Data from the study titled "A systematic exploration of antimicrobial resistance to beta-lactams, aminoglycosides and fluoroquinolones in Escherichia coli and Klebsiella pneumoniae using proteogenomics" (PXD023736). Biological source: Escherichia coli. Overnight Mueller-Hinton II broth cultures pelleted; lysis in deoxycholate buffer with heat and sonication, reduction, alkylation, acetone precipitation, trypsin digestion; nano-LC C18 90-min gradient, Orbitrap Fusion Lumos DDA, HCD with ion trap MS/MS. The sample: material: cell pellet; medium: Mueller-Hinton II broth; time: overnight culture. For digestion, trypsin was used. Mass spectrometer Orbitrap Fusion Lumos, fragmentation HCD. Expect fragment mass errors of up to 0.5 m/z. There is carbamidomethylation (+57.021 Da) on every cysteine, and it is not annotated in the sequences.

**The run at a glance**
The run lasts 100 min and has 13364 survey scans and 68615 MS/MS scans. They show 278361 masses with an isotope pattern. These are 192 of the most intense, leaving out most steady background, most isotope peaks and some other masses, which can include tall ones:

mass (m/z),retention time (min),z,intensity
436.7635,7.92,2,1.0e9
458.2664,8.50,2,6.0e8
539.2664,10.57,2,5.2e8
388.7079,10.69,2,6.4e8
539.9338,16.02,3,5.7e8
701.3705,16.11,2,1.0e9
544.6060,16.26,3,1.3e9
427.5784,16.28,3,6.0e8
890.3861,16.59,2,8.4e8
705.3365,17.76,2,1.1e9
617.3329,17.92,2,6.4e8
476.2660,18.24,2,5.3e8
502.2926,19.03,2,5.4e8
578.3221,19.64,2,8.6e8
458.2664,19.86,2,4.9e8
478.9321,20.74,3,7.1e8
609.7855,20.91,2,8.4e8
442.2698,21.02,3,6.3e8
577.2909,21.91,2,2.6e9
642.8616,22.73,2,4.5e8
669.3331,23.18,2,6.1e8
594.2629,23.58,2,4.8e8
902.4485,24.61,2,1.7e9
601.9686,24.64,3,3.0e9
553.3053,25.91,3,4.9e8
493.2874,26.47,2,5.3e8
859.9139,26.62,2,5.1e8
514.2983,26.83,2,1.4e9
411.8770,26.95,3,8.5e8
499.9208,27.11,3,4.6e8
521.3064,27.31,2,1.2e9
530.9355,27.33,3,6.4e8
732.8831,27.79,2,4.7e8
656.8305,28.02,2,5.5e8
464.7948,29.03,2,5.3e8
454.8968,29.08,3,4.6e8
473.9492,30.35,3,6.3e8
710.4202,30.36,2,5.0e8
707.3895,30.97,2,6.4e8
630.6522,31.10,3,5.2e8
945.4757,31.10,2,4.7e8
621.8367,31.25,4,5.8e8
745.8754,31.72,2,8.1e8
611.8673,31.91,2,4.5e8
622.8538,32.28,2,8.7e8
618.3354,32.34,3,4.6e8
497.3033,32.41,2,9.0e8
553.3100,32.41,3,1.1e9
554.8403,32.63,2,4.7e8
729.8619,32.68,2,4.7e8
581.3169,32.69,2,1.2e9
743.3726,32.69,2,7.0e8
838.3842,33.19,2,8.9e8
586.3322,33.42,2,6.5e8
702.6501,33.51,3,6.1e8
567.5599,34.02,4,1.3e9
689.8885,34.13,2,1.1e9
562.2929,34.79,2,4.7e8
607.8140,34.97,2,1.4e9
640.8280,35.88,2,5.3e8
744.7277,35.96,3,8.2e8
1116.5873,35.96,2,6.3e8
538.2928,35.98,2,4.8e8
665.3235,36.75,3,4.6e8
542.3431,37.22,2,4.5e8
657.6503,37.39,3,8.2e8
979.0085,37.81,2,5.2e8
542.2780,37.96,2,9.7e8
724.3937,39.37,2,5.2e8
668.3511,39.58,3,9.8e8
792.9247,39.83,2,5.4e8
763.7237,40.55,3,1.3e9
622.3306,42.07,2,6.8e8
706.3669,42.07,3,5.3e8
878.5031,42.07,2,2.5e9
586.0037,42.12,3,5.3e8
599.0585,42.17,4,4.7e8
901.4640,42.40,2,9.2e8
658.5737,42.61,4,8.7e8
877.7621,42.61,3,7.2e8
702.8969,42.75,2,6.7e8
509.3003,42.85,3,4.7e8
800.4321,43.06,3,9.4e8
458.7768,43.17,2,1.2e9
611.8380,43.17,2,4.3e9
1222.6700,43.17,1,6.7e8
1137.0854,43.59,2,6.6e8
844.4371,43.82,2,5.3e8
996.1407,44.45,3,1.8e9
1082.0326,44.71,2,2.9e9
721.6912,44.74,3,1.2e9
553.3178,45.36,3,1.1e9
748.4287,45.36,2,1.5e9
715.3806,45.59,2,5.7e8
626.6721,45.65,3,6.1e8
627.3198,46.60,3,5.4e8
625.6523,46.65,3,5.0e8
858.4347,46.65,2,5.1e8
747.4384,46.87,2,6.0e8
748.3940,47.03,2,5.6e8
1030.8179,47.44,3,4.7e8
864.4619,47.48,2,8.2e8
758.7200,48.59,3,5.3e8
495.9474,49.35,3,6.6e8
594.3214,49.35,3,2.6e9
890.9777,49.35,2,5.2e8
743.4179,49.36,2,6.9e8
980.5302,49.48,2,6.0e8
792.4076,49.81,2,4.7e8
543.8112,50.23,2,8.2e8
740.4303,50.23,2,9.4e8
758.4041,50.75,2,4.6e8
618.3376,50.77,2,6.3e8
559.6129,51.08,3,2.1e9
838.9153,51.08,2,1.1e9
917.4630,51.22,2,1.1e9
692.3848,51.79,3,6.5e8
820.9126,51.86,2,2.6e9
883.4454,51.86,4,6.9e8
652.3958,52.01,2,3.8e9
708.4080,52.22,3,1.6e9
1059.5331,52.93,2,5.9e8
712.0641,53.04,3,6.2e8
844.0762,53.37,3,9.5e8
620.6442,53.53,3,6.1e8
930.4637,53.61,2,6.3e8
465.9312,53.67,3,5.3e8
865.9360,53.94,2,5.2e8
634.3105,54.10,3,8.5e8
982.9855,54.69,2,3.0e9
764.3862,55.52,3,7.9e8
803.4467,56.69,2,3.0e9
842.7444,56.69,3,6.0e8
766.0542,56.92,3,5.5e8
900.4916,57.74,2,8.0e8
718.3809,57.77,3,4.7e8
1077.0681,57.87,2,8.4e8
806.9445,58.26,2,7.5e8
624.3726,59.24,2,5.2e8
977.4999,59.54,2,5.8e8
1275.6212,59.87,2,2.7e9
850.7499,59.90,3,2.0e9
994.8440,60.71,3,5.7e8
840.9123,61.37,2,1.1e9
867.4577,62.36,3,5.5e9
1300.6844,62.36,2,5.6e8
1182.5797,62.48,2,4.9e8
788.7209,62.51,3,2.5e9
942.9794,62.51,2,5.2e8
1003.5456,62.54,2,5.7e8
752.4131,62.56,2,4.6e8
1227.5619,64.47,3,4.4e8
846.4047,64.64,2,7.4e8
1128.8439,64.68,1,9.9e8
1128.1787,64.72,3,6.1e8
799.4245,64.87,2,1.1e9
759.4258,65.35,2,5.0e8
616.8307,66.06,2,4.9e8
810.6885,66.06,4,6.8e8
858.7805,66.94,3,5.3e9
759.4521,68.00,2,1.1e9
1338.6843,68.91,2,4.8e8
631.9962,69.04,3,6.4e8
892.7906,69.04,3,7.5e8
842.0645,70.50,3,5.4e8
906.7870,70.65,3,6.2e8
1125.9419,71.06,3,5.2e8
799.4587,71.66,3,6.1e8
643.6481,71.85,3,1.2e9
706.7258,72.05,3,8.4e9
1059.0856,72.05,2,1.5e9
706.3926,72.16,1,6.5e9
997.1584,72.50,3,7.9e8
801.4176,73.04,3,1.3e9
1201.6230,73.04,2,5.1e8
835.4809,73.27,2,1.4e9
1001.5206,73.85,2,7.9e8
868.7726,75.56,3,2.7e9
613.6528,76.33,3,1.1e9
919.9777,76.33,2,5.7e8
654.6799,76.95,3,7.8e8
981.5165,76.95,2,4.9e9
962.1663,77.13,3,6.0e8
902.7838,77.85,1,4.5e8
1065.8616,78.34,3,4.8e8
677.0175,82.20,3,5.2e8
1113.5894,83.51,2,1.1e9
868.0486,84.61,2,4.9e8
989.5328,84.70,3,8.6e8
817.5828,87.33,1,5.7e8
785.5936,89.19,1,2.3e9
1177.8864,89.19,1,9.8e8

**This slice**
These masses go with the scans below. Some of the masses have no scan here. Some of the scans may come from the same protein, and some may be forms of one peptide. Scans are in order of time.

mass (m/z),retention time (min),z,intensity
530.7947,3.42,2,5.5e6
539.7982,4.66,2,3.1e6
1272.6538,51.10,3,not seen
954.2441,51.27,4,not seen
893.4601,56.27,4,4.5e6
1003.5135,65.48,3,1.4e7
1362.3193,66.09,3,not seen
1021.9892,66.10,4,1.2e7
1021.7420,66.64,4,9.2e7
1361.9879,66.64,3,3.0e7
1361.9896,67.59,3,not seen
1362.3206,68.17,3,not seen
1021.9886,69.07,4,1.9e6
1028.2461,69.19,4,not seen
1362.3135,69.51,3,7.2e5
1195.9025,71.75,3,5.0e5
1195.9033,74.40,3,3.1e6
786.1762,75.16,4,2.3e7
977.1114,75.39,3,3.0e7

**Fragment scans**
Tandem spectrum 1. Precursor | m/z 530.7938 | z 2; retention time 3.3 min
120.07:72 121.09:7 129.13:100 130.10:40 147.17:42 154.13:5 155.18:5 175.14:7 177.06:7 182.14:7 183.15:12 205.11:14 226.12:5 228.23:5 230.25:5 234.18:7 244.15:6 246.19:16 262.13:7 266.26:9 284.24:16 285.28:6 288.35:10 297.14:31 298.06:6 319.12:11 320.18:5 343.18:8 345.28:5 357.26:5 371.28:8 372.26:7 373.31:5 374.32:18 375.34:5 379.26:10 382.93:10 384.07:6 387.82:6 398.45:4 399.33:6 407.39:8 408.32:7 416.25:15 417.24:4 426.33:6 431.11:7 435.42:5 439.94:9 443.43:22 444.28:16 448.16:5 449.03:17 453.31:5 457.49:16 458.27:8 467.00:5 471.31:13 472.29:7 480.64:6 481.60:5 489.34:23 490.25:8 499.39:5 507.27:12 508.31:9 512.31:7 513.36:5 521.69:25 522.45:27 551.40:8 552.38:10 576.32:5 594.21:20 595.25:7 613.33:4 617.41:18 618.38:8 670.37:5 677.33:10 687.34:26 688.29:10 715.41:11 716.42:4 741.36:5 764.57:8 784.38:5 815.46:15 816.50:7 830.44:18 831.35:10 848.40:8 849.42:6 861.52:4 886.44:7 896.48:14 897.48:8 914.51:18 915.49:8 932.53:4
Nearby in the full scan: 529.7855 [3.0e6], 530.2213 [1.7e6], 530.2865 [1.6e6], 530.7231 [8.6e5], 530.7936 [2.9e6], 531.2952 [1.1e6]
Possible identities:
1. [Gln->pyro-Glu]-QANFKDKVK	0.99
Annotated peaks:
y1: 147.17
y2: 246.19
y3: 374.32
y4: 489.34
y5: 617.41
y6: 764.57
y6++: 382.93
y7++: 439.94
b2: 183.15
b3: 297.14
b6: 687.34
b7: 815.46
b8: 914.51
y1-H2O: 129.13
y2-H2O: 228.23
y3-NH3: 357.26
y4-H2O: 471.31
y7-NH3: 861.52
y8-NH3: 932.53
b6-NH3: 670.37
b8-H2O: 896.48
a2: 155.18
a4: 416.25
p-H2O++: 521.69
imm(F): 120.07
y3 13C: 375.34
y4 13C: 490.25
y5 13C: 618.38
b6 13C: 688.29
b7 13C: 816.50
b8 13C: 915.49

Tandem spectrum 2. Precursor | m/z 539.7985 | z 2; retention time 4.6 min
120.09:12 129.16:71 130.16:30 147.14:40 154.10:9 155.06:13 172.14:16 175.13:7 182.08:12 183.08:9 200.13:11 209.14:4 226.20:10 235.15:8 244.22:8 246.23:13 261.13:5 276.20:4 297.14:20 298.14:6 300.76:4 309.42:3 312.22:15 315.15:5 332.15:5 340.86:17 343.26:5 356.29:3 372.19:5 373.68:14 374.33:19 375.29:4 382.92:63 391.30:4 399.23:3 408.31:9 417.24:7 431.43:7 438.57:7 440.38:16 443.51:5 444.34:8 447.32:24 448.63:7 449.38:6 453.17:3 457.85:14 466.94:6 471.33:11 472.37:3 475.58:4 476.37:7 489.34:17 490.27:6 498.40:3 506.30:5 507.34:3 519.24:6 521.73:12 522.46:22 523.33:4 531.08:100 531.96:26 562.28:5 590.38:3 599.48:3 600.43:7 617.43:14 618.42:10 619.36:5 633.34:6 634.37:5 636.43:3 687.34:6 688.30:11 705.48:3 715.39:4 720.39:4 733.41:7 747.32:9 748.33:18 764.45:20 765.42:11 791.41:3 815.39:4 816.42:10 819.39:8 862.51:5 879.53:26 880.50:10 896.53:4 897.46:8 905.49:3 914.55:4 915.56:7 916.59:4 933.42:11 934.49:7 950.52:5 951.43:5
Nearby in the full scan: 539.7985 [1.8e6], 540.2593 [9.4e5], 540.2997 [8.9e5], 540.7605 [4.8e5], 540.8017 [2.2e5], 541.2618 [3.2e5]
Against scan 1, this peptide measures about 18.01 Da heavier. Shared peaks include scan 1's y1, y2, y3, y4, y5, y6, y6++ and y7++. Shifted by that mass: scan 1's b3 to 315.15, b6 to 705.48.
Possible identities:
1. QAN[Deamidated]FKDKVK	0.99
Annotated peaks:
y1: 147.14
y2: 246.23
y3: 374.33
y4: 489.34
y5: 617.43
y6: 764.45
y6++: 382.92
y7: 879.53
y7++: 440.38
y8: 950.52
b2: 200.13
b3: 315.15
b5: 590.38
b6: 705.48
y1-H2O: 129.16
y3-H2O: 356.29
y4-H2O: 471.33
y5-H2O: 599.48
y5-NH3: 600.43
y7-NH3: 862.51
b2-H2O: 182.08
b3-H2O: 297.14
b6-H2O: 687.34
b6-NH3: 688.30
b7-H2O: 815.39
b7-NH3: 816.42
b8-H2O: 914.55
b8-NH3: 915.56
a2: 172.14
p-H2O++: 531.08
imm(F): 120.09
y3 13C: 375.29
y4 13C: 490.27
y6 13C: 765.42
y7 13C: 880.50
b8-NH3 13C: 916.59

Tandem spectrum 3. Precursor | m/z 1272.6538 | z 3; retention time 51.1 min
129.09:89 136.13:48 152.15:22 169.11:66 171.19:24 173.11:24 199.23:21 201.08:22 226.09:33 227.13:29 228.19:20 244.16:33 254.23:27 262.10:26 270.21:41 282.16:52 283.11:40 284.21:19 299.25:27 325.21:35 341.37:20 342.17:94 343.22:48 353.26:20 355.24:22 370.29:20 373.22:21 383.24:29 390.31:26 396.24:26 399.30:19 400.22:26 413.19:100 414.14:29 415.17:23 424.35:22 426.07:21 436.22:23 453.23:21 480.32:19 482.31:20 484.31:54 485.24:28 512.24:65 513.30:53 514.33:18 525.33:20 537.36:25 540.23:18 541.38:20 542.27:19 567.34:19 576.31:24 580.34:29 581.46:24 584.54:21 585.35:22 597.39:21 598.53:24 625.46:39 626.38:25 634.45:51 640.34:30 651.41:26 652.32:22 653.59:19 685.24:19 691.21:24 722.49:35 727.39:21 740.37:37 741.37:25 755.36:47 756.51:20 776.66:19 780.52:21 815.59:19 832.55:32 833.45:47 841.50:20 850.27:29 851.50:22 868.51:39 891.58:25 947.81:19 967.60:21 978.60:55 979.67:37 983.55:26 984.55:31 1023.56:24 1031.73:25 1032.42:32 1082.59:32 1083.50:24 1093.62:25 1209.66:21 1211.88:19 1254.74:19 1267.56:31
Possible identities:
1. DKPEDAVLDVQGIATVTPAIVQACTQDKQANFKDK isolated at M+2	0.95
Annotated peaks:
y2: 262.10
y3: 390.31
y4: 537.36
y5: 651.41
y6: 722.49
y8: 978.60
y9: 1093.62
y14++: 841.50
b2: 244.16
b3: 341.37
b3++: 171.19
b5: 585.35
b7: 755.36
b8: 868.51
b9: 983.55
b10: 1082.59
b12: 1267.56
b12++: 634.45
y1-H2O: 129.09
y3-NH3: 373.22
b4-NH3: 453.23
b5-H2O: 567.34
a7: 727.39
b7 13C: 756.51
y8 13C: 979.67
b10 13C: 1083.50

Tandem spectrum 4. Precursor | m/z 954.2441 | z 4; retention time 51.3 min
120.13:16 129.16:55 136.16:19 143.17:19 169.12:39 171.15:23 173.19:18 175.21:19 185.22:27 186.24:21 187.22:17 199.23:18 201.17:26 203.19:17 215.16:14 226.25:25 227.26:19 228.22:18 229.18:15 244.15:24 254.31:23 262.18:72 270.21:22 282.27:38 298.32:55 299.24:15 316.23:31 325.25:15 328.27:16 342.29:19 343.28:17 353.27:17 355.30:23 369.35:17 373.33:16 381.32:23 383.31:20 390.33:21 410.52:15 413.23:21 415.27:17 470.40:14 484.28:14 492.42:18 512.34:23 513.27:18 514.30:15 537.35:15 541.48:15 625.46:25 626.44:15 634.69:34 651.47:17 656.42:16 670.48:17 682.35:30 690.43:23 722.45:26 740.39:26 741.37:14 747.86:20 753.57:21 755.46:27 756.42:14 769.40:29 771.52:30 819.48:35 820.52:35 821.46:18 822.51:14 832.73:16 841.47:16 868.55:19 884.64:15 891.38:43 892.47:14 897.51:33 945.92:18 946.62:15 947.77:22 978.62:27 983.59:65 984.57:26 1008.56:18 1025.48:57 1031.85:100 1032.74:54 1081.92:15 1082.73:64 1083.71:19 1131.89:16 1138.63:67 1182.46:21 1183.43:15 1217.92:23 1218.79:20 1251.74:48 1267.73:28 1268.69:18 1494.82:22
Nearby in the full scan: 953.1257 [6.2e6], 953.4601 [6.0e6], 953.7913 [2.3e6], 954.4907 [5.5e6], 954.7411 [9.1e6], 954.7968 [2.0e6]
Possible identities:
1. DKPEDAVLDVQGIATVTPAIVQACTQDKQANFKDK	0.99
Annotated peaks:
y2: 262.18
y3: 390.33
y4: 537.35
y5: 651.47
y6: 722.45
y8: 978.62
y14++: 841.47
y16++: 947.77
y18++: 1031.85
y20++: 1131.89
y21++: 1182.46
y22++: 1217.92
b3++: 171.15
b4: 470.40
b6: 656.42
b7: 755.46
b8: 868.55
b9: 983.59
b9++: 492.42
b12: 1267.73
b12++: 634.69
y1-H2O: 129.16
y3-NH3: 373.33
b2-H2O: 226.25
b2 or y2-H2O: 244.15
imm(F): 120.13
b7 13C: 756.42
b9 13C: 984.57
b12 13C: 1268.69

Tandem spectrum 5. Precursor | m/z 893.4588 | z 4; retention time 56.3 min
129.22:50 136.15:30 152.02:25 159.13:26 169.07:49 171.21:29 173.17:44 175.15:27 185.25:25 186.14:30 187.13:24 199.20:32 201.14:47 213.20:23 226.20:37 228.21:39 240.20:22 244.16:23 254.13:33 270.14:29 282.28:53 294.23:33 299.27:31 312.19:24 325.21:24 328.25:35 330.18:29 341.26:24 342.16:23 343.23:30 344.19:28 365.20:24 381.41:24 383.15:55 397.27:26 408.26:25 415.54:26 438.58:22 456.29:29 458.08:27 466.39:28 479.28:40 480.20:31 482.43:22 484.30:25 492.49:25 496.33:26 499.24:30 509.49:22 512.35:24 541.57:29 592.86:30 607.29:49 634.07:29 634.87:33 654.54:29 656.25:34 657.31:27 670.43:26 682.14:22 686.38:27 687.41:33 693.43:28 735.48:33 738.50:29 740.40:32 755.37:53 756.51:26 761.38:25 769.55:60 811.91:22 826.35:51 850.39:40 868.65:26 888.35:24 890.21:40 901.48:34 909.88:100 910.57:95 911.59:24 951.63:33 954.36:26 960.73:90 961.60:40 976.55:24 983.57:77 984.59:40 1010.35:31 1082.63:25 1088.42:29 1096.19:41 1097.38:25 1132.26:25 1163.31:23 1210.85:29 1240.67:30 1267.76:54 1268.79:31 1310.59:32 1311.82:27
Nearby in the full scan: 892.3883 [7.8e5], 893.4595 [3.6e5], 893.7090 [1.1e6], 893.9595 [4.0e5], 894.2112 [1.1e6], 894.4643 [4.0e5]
Against scan 4, this peptide measures about 243.14 Da lighter. Recurring here: scan 4's b3++, b6, b7, b9, b9++ and b12. Moved by the same mass, divided by the ion's charge: that scan's y4 to 294.23 (y2 here), y5 to 408.26 (y3 here), y6 to 479.28 (y4 here), y8 to 735.48 (y6 here), y18++ to 909.88 (y16++ here).
Possible identities:
1. DKPEDAVLDVQGIATVTPAIVQACTQDKQANFK	0.99
Annotated peaks:
y2: 294.23
y3: 408.26
y4: 479.28
y4++: 240.20
y5: 607.29
y6: 735.48
y7: 850.39
y11: 1310.59
y13++: 769.55
y16++: 909.88
y17++: 960.73
y18++: 1010.35
y20++: 1096.19
b2: 244.16
b3: 341.26
b3++: 171.21
b6: 656.25
b7: 755.37
b9: 983.57
b9++: 492.49
b10: 1082.63
b12: 1267.76
b7 13C: 756.51
b9 13C: 984.59
b12 13C: 1268.79

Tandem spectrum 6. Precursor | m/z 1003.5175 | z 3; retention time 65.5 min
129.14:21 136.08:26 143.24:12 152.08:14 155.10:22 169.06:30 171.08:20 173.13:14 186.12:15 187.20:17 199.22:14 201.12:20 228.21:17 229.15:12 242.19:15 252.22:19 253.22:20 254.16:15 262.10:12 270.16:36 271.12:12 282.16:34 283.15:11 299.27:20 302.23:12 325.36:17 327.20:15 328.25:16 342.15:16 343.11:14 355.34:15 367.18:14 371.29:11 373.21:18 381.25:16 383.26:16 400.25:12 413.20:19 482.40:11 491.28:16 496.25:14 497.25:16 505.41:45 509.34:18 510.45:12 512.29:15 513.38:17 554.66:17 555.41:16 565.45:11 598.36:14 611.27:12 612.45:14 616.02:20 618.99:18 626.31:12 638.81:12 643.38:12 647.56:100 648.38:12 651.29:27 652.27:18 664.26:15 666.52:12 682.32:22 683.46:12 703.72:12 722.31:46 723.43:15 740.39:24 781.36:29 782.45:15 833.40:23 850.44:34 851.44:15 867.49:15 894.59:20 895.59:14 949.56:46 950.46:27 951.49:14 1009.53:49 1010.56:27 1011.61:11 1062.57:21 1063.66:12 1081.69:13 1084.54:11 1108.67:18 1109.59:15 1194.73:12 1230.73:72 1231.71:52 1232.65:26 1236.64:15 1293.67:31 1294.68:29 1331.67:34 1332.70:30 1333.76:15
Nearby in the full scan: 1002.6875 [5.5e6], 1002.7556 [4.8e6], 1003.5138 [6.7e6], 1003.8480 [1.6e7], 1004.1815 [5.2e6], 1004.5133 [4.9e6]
Possible identities:
1. [Delta:H(2)C(2)]-DKPEDAVLDVQGIATVTPAIVQACTQDK	0.90
Annotated peaks:
y2: 262.10
y4: 491.28
y5: 651.29
y6: 722.31
y7: 850.44
y8: 949.56
y9: 1062.57
y11: 1230.73
y11++: 616.02
y12: 1331.67
y12++: 666.52
b2: 270.16
b3: 367.18
b4: 496.25
b5: 611.27
b6: 682.32
b7: 781.36
b9: 1009.53
b9++: 505.41
b11: 1236.64
b11++: 618.99
b12: 1293.67
b12++: 647.56
y1-H2O: 129.14
y3-NH3: 373.21
y7-NH3: 833.40
b6-H2O: 664.26
a2: 242.19
b6 13C: 683.46
y6 13C: 723.43
b7 13C: 782.45
y7 13C: 851.44
y8 13C: 950.46
b9 13C: 1010.56
y9 13C: 1063.66
y11 13C: 1231.71
b12 13C: 1294.68
y12 13C: 1332.70

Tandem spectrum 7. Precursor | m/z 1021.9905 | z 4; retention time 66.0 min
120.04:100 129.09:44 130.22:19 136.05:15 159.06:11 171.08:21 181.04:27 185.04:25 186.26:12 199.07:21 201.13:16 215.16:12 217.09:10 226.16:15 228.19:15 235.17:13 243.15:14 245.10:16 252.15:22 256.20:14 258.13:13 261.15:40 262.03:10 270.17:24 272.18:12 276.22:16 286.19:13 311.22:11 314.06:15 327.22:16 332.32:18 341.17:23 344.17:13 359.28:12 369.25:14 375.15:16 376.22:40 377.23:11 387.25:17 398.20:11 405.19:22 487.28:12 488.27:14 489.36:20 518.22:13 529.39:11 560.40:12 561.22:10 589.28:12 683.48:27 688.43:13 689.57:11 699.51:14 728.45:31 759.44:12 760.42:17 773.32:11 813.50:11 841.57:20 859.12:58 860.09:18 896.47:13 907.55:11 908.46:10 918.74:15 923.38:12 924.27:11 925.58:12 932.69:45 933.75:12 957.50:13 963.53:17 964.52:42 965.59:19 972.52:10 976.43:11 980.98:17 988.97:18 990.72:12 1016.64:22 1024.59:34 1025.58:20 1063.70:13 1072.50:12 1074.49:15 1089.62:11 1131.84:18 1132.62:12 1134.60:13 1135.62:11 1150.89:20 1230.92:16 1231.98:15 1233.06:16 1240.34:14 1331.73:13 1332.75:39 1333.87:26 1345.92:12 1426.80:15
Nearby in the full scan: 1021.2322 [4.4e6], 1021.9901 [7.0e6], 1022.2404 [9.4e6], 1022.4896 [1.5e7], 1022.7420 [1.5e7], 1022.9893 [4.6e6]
Possible identities:
1. AADNKKPVNSWTCEDFLAVDESFQPTAVGFAEALN[Deamidated]NK	0.85
2. AADNKKPVNSWTCEDFLAVDESFQPTAVGFAEALNN[Deamidated]K	0.10
The site of the modification is ambiguous.
Annotated peaks for the leading candidate:
y2: 261.15
y3: 376.22
y4: 489.36
y5: 560.40
y7: 760.42
y8: 907.55
y9: 964.52
y10: 1063.70
y11: 1134.60
y13: 1332.75
b3: 258.13
b15++: 859.12
b16++: 932.69
b17++: 988.97
b18++: 1024.59
b20++: 1131.84
y1-H2O: 129.09
y2-H2O: 243.15
a4: 344.17
imm(F): 120.04
imm(W): 159.06
y3 13C: 377.23
y9 13C: 965.59
y11 13C: 1135.62
y13 13C: 1333.87

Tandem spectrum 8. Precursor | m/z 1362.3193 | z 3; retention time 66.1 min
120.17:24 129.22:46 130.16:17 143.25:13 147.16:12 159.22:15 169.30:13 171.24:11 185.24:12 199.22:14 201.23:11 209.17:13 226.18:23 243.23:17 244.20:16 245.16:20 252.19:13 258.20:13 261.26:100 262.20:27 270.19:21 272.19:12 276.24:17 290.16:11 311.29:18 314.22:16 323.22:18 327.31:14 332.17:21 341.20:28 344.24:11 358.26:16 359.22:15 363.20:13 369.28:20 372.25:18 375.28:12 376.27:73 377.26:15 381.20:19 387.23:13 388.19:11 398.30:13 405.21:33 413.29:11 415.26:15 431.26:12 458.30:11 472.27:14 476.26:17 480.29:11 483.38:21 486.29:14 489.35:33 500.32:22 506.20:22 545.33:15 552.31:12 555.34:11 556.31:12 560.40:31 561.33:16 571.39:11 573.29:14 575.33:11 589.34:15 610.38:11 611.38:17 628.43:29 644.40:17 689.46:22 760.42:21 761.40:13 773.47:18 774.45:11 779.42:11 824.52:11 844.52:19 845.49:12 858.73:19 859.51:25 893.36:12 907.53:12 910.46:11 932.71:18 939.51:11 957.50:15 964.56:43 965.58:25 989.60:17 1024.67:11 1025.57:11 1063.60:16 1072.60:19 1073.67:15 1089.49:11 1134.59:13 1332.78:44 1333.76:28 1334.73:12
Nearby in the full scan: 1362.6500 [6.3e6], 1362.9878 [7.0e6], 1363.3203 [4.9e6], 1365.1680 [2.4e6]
The same neutral mass as scan 7, at another charge and at about the same time. Shared peaks include that scan's y4, y5, y7, y8, y9, y10, y11 and y13.
Possible identities:
1. AADNKKPVNSWTCEDFLAVDESFQPTAVGFAEALN[Deamidated]NK	0.75
2. AADNKKPVNSWTCEDFLAVDESFQPTAVGFAEALNN[Deamidated]K	0.20
The site of the modification is ambiguous.
Annotated peaks for the leading candidate:
y1: 147.16
y2: 261.26
y3: 376.27
y4: 489.35
y5: 560.40
y6: 689.46
y7: 760.42
y8: 907.53
y9: 964.56
y10: 1063.60
y11: 1134.59
y13: 1332.78
b2: 143.25
b3: 258.20
b4: 372.25
b5: 500.32
b6: 628.43
b8: 824.52
b16++: 932.71
b18++: 1024.67
y1-H2O: 129.22
y2-H2O: 243.23
y3-H2O: 358.26
b6-H2O: 610.38
b6-NH3: 611.38
a4: 344.24
imm(F): 120.17
imm(W): 159.22
y3 13C: 377.26
y7 13C: 761.40
y9 13C: 965.58
y13 13C: 1333.76

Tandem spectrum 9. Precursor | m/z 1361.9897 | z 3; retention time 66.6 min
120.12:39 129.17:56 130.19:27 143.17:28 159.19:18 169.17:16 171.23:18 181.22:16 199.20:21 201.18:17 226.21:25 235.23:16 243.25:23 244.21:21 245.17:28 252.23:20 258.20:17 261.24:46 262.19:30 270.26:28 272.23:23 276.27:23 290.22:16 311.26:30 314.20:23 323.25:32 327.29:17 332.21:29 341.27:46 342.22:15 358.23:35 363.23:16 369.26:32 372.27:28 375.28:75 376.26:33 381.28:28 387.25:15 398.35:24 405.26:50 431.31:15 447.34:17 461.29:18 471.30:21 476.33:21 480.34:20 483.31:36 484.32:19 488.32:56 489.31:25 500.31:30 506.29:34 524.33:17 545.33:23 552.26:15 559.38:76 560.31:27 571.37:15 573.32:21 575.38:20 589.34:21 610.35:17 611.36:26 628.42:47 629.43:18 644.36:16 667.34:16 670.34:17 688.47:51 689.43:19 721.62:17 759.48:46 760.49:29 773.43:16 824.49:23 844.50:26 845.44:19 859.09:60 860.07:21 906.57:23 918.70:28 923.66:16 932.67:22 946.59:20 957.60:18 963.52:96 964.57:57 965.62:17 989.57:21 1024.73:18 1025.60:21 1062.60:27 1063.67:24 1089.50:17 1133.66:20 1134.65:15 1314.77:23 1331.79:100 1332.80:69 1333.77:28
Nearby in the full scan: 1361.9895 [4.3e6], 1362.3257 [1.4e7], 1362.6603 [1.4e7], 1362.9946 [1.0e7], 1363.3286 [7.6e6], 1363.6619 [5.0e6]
Relative to scan 7, the neutral mass is about 0.99 Da lighter. The peaks in common include scan 7's b3, b15++, b16++, b18++ and y2.
Possible identities:
1. AADNKKPVNSWTCEDFLAVDESFQPTAVGFAEALNNK	0.99
Annotated peaks:
y2: 261.24
y3: 375.28
y4: 488.32
y5: 559.38
y6: 688.47
y7: 759.48
y8: 906.57
y9: 963.52
y10: 1062.60
y11: 1133.66
y13: 1331.79
b2: 143.17
b3: 258.20
b4: 372.27
b5: 500.31
b6: 628.42
b7++: 363.23
b8: 824.49
b10: 1025.60
b15++: 859.09
b16++: 932.67
b18++: 1024.73
y1-H2O: 129.17
y2-H2O: 243.25
y3-NH3: 358.23
y4-NH3: 471.30
b5-NH3: 483.31
b6-NH3: 611.36
y13-NH3 or y35+++: 1314.77
imm(F): 120.12
imm(W): 159.19
y5 13C: 560.31
b6 13C: 629.43
y6 13C: 689.43
y7 13C: 760.49
y9 13C: 964.57
y11 13C: 1134.65
y13 13C: 1332.80

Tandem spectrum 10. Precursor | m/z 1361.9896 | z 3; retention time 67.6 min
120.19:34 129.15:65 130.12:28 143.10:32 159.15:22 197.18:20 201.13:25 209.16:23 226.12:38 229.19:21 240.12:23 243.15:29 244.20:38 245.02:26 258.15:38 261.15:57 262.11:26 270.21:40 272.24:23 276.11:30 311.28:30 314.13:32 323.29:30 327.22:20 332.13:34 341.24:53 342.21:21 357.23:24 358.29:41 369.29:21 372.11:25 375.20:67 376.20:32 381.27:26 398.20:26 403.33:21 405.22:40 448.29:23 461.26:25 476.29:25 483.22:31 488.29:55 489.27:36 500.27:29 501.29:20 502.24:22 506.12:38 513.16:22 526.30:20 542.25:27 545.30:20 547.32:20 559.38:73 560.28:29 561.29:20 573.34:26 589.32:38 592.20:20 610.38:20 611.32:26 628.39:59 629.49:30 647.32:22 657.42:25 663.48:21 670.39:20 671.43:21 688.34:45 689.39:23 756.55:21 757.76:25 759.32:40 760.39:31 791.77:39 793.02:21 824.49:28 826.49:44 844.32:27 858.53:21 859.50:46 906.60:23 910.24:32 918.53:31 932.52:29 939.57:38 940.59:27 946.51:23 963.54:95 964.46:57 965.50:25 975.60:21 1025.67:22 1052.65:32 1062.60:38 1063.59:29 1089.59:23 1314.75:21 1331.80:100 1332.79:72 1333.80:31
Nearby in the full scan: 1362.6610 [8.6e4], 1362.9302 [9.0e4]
The same precursor as scan 9. Recurring here: that scan's y4, y5, y6, y7, y8, y9, y10 and y13.
Possible identities:
1. AADNKKPVNSWTCEDFLAVDESFQPTAVGFAEALNNK	0.99
Annotated peaks:
y2: 261.15
y3: 375.20
y4: 488.29
y5: 559.38
y6: 688.34
y7: 759.32
y8: 906.60
y9: 963.54
y10: 1062.60
y13: 1331.80
b2: 143.10
b3: 258.15
b4: 372.11
b5: 500.27
b6: 628.39
b8: 824.49
b10: 1025.67
b16++: 932.52
b24+++: 918.53
y1-H2O: 129.15
y2-H2O: 243.15
y3-H2O: 357.23
y6-H2O: 670.39
y9-NH3: 946.51
b3-H2O: 240.12
b5-NH3: 483.22
b6-H2O: 610.38
b6-NH3: 611.32
y35+++ or y13-NH3: 1314.75
imm(F): 120.19
imm(W): 159.15
y5 13C: 560.28
b6 13C: 629.49
y6 13C: 689.39
y9 13C: 964.46
y10 13C: 1063.59
y13 13C: 1332.79

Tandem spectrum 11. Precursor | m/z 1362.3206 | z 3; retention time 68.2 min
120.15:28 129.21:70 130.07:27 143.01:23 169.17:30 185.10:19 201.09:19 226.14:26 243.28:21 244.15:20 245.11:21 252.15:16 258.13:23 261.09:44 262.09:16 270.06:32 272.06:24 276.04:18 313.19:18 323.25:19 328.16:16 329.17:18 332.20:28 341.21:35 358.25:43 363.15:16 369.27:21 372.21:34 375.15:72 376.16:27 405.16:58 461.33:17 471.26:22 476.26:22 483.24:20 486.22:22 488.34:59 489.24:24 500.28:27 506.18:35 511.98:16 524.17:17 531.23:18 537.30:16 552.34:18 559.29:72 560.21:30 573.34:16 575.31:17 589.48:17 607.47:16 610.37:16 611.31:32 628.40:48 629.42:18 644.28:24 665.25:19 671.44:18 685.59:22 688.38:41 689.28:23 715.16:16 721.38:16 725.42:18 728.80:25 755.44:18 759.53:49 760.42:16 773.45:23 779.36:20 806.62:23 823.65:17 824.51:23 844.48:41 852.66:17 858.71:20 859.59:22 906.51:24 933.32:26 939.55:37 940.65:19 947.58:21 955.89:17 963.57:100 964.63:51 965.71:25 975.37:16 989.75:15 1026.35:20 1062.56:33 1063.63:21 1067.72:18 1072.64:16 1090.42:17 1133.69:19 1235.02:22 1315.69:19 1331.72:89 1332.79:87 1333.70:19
The same neutral mass as scan 7, in a different charge state, but 2 min later. A modification may sit on another residue here, which would move the fragments between the two sites. Recurring here: scan 7's b3, b15++ and y2.
Possible identities:
1. AADNKKPVN[Deamidated]SWTCEDFLAVDESFQPTAVGFAEALNNK	0.60
2. AADNKKPVNSWTCEDFLAVDESFQPTAVGFAEALNNK isolated at M+1	0.35
The extra dalton could be deamidation or an isotope peak.
Annotated peaks for the leading candidate:
y2: 261.09
y3: 375.15
y4: 488.34
y5: 559.29
y6: 688.38
y7: 759.53
y8: 906.51
y9: 963.57
y10: 1062.56
y11: 1133.69
y13: 1331.72
b3: 258.13
b4: 372.21
b5: 500.28
b6: 628.40
b7: 725.42
b8: 824.51
b9: 939.55
b15++: 859.59
b17++: 989.75
y1-H2O: 129.21
y3-NH3: 358.25
y4-NH3: 471.26
b5-NH3: 483.24
b6-H2O: 610.37
b6-NH3: 611.31
imm(F): 120.15
y4 13C: 489.24
y5 13C: 560.21
b6 13C: 629.42
y6 13C: 689.28
y7 13C: 760.42
b9 13C: 940.65
y9 13C: 964.63
y10 13C: 1063.63
y13 13C: 1332.79

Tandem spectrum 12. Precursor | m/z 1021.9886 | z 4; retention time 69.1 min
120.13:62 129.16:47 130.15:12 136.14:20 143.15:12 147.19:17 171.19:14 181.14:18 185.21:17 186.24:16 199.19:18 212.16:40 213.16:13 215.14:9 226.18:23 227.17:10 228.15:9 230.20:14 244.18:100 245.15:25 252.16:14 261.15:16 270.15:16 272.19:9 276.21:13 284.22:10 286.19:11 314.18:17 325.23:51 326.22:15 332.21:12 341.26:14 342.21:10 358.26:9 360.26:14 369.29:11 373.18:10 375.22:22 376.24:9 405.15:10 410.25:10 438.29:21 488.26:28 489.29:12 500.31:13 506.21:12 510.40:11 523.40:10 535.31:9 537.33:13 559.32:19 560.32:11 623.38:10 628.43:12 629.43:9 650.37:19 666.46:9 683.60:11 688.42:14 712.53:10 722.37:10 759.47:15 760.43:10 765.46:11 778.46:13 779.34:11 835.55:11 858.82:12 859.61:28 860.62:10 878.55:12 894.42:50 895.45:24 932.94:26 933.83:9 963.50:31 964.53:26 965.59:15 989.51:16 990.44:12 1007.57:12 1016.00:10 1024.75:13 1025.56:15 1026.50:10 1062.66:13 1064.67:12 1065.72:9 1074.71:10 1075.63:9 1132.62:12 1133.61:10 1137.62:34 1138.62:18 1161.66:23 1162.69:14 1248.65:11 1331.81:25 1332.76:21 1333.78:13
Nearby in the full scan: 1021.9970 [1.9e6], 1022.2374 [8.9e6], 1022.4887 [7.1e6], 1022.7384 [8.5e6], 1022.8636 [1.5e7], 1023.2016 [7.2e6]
Same precursor as scan 7, but 3 min later. A modification may sit on another residue here, which would move the fragments between the two sites. Recurring here: that scan's b15++, b16++ and y2.
Possible identities:
1. AADN[Deamidated]KKPVNSWTCEDFLAVDESFQPTAVGFAEALNNK	0.55
2. AADNKKPVN[Deamidated]SWTCEDFLAVDESFQPTAVGFAEALNNK	0.30
The site of the modification is ambiguous.
Annotated peaks for the leading candidate:
y1: 147.19
y2: 261.15
y3: 375.22
y4: 488.26
y5: 559.32
y6: 688.42
y7: 759.47
y9: 963.50
y10: 1062.66
y11: 1133.61
y13: 1331.81
y13++: 666.46
b2: 143.15
b4: 373.18
b15++: 859.61
b16++: 932.94
b17++: 989.51
b19++: 1074.71
y1-H2O: 129.16
y2-NH3: 244.18
imm(F): 120.13
y4 13C: 489.29
y7 13C: 760.43
y13 13C: 1332.76

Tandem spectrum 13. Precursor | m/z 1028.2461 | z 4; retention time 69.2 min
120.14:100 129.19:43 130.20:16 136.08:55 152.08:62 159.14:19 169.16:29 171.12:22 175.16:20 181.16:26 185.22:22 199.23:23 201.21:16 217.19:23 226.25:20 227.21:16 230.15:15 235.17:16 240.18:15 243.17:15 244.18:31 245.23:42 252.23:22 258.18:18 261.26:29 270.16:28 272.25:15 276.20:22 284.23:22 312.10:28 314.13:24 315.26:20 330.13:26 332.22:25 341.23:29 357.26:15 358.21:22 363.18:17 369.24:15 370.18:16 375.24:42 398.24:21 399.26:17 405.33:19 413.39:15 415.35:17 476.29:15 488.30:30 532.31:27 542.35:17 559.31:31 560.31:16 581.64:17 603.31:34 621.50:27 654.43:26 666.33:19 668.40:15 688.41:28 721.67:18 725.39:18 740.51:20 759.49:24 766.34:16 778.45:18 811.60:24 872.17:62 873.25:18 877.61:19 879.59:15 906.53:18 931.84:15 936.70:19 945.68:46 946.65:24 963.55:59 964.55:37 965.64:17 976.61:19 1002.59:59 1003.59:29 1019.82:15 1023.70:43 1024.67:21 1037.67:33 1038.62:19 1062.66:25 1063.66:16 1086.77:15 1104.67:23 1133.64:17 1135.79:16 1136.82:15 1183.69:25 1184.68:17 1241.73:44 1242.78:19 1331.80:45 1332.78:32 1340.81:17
Compared with scan 9, the neutral mass is about 26.01 Da heavier. Recurring here: scan 9's y5, y6, y7, y8, y9, y10, y11 and y13. Shifted by that mass, divided by the ion's charge: that scan's b2 to 169.16, b3 to 284.23, b4 to 398.24, b6 to 654.43, b15++ to 872.17.
Possible identities:
1. [Delta:H(2)C(2)]-AADNKKPVNSWTCEDFLAVDESFQPTAVGFAEALNNK	0.85
Annotated peaks:
y2: 261.26
y3: 375.24
y4: 488.30
y5: 559.31
y6: 688.41
y7: 759.49
y8: 906.53
y9: 963.55
y10: 1062.66
y11: 1133.64
y13: 1331.80
b2: 169.16
b3: 284.23
b4: 398.24
b6: 654.43
b15++: 872.17
b16++: 945.68
b18++: 1037.67
y1-H2O: 129.19
y2-H2O: 243.17
y2-NH3: 244.18
y3-H2O: 357.26
y3-NH3: 358.21
y5-NH3: 542.35
a4: 370.18
imm(F): 120.14
imm(W): 159.14
y10 13C: 1063.66
y13 13C: 1332.78

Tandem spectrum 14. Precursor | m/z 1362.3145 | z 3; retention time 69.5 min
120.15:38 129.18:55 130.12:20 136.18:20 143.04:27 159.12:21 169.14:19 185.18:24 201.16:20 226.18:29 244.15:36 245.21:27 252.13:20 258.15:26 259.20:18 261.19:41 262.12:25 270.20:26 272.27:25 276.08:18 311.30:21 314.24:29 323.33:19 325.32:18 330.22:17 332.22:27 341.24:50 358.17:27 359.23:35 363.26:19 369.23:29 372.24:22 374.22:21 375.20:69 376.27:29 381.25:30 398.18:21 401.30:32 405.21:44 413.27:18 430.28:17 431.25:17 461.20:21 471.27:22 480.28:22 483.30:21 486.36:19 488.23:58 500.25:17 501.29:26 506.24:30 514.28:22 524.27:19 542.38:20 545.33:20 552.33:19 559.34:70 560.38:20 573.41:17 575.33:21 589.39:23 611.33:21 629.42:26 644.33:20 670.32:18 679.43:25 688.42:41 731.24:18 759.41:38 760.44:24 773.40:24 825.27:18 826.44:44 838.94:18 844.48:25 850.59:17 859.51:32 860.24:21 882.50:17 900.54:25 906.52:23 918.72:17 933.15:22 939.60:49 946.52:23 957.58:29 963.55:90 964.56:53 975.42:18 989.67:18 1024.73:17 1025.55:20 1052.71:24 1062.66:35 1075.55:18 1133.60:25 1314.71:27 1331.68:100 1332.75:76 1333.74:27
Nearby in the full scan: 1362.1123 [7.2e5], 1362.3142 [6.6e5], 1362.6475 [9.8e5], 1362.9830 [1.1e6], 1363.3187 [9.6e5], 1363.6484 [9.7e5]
Possible identities:
1. AADNKKPVN[Deamidated]SWTCEDFLAVDESFQPTAVGFAEALNNK	0.45
2. AADN[Deamidated]KKPVNSWTCEDFLAVDESFQPTAVGFAEALNNK	0.40
The site of the modification is ambiguous.
Annotated peaks for the leading candidate:
y2: 261.19
y3: 375.20
y4: 488.23
y5: 559.34
y6: 688.42
y7: 759.41
y8: 906.52
y9: 963.55
y10: 1062.66
y11: 1133.60
y13: 1331.68
b2: 143.04
b3: 258.15
b4: 372.24
b5: 500.25
b7++: 363.26
b9: 939.60
b15++: 859.51
b16++: 933.15
b17++: 989.67
y1-H2O: 129.18
y3-NH3: 358.17
y4-NH3: 471.27
y9-NH3: 946.52
y13-NH3: 1314.71
b6-NH3: 611.33
imm(F): 120.15
imm(W): 159.12
y5 13C: 560.38
y7 13C: 760.44
y9 13C: 964.56
y13 13C: 1332.75

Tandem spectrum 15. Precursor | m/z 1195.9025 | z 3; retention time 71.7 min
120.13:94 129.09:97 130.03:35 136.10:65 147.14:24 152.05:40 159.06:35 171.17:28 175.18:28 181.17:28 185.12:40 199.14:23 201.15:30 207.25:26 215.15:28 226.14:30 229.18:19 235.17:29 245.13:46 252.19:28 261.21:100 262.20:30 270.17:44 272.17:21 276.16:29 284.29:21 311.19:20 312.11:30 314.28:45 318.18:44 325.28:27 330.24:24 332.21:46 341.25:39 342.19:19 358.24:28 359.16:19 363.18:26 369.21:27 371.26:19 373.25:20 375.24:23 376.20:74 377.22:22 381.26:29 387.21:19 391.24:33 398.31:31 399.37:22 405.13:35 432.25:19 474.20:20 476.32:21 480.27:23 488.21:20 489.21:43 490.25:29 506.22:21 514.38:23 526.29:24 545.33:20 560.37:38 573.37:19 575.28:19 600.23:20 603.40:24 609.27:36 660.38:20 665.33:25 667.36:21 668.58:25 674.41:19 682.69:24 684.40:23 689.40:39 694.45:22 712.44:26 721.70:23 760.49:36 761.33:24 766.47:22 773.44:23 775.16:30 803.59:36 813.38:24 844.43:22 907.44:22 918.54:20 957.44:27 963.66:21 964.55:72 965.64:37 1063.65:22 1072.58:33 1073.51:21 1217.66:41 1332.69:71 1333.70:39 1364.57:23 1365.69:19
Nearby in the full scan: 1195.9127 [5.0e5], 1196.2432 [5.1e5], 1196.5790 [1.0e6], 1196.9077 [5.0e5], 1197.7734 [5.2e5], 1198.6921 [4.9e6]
Relative to scan 7, this peptide measures about 499.25 Da lighter. The peaks in common include scan 7's y3, y4, y5, y7, y8, y9 and y13. Shifted by that mass, divided by the ion's charge: scan 7's b15++ to 609.27 (b10++ here), b18++ to 775.16 (b13++ here).
Possible identities:
1. KPVNSWTCEDFLAVDESFQPTAVGFAEALNN[Deamidated]K	0.50
2. KPVNSWTCEDFLAVDESFQPTAVGFAEALN[Deamidated]NK	0.45
The site of the modification is ambiguous.
Annotated peaks for the leading candidate:
y1: 147.14
y2: 262.20
y3: 376.20
y4: 489.21
y5: 560.37
y6: 689.40
y7: 760.49
y8: 907.44
y9: 964.55
y13: 1332.69
b2: 226.14
b3: 325.28
b5: 526.29
b6: 712.44
b7: 813.38
b10++: 609.27
b11: 1364.57
b13++: 775.16
y1-H2O: 129.09
y3-H2O: 358.24
b6-H2O: 694.45
a6: 684.40
y2-NH3 or y4++: 245.13
y10 or b18++: 1063.65
imm(F): 120.13
imm(W): 159.06
y3 13C: 377.22
y9 13C: 965.64
y13 13C: 1333.70
b11 13C: 1365.69

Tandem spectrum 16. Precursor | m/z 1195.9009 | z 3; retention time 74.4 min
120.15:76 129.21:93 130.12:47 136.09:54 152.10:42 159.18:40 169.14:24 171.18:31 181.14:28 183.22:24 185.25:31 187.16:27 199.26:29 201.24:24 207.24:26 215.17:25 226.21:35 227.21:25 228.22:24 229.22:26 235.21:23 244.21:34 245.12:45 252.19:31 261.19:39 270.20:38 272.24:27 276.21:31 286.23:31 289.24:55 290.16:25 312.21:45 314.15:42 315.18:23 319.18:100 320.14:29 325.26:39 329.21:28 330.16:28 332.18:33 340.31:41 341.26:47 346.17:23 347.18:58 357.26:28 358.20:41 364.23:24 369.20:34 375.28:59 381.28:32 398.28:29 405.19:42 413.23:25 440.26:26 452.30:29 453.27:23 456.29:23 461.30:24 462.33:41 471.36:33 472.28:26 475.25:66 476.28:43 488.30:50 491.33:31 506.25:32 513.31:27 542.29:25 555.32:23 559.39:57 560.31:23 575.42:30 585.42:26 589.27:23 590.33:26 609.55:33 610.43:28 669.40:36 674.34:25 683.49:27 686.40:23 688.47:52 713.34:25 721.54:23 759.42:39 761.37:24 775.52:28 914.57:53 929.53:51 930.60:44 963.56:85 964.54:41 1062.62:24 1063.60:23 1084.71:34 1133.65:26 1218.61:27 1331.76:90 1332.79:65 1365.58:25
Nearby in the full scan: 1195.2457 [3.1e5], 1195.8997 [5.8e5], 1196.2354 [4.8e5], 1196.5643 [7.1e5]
Relative to scan 10, the neutral mass is about 498.27 Da lighter. Shared peaks include scan 10's y3, y4, y5, y6, y7, y9, y10 and y13. Shifted by that mass, divided by the ion's charge: scan 10's b16++ to 683.49 (b11++ here).
Possible identities:
1. KPVN[Deamidated]SWTCEDFLAVDESFQPTAVGFAEALNNK	0.95
Annotated peaks:
y2: 261.19
y3: 375.28
y4: 488.30
y5: 559.39
y6: 688.47
y7: 759.42
y9: 963.56
y10: 1062.62
y11: 1133.65
y13: 1331.76
b2: 226.21
b3: 325.26
b4: 440.26
b6: 713.34
b10: 1218.61
b11: 1365.58
b11++: 683.49
b13++: 775.52
y1-H2O: 129.21
y3-H2O or b6++: 357.26
imm(F): 120.15
imm(W): 159.18
y5 13C: 560.31
y9 13C: 964.54
y13 13C: 1332.79

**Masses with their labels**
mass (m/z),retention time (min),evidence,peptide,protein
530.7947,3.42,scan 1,[Gln->pyro-Glu]-QANFKDKVK,hdeA
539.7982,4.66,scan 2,QAN[Deamidated]FKDKVK,hdeA
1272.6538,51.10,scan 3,DKPEDAVLDVQGIATVTPAIVQACTQDKQANFKDK isolated at M+2,hdeA
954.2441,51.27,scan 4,DKPEDAVLDVQGIATVTPAIVQACTQDKQANFKDK,hdeA
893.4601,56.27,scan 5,DKPEDAVLDVQGIATVTPAIVQACTQDKQANFK,hdeA
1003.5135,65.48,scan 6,[Delta:H(2)C(2)]-DKPEDAVLDVQGIATVTPAIVQACTQDK,hdeA
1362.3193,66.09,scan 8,AADNKKPVNSWTCEDFLAVDESFQPTAVGFAEALN[Deamidated]NK (site uncertain),hdeA
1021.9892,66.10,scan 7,AADNKKPVNSWTCEDFLAVDESFQPTAVGFAEALN[Deamidated]NK (site uncertain),hdeA
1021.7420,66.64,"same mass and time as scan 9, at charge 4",AADNKKPVNSWTCEDFLAVDESFQPTAVGFAEALNNK,hdeA
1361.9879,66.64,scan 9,AADNKKPVNSWTCEDFLAVDESFQPTAVGFAEALNNK,hdeA
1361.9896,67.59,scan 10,AADNKKPVNSWTCEDFLAVDESFQPTAVGFAEALNNK,hdeA
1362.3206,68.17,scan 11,AADNKKPVN[Deamidated]SWTCEDFLAVDESFQPTAVGFAEALNNK (uncertain),hdeA
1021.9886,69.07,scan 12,AADN[Deamidated]KKPVNSWTCEDFLAVDESFQPTAVGFAEALNNK (uncertain),"hdeA, if the peptide is right"
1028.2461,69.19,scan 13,[Delta:H(2)C(2)]-AADNKKPVNSWTCEDFLAVDESFQPTAVGFAEALNNK,hdeA
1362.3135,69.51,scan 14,AADNKKPVN[Deamidated]SWTCEDFLAVDESFQPTAVGFAEALNNK (site uncertain),hdeA
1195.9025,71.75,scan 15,KPVNSWTCEDFLAVDESFQPTAVGFAEALNN[Deamidated]K (site uncertain),hdeA
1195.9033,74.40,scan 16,KPVN[Deamidated]SWTCEDFLAVDESFQPTAVGFAEALNNK,hdeA
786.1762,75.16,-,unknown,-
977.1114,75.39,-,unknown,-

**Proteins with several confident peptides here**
- Scans 1, 2, 3, 4, 5, 6, 7, 8, 9, 10, 11, 13, 14, 15 and 16: 6 peptides of Acid stress chaperone HdeA (hdeA, P0AET0). These scans cover residues 27-100 of its 110 residues. Scan 12 may belong here too.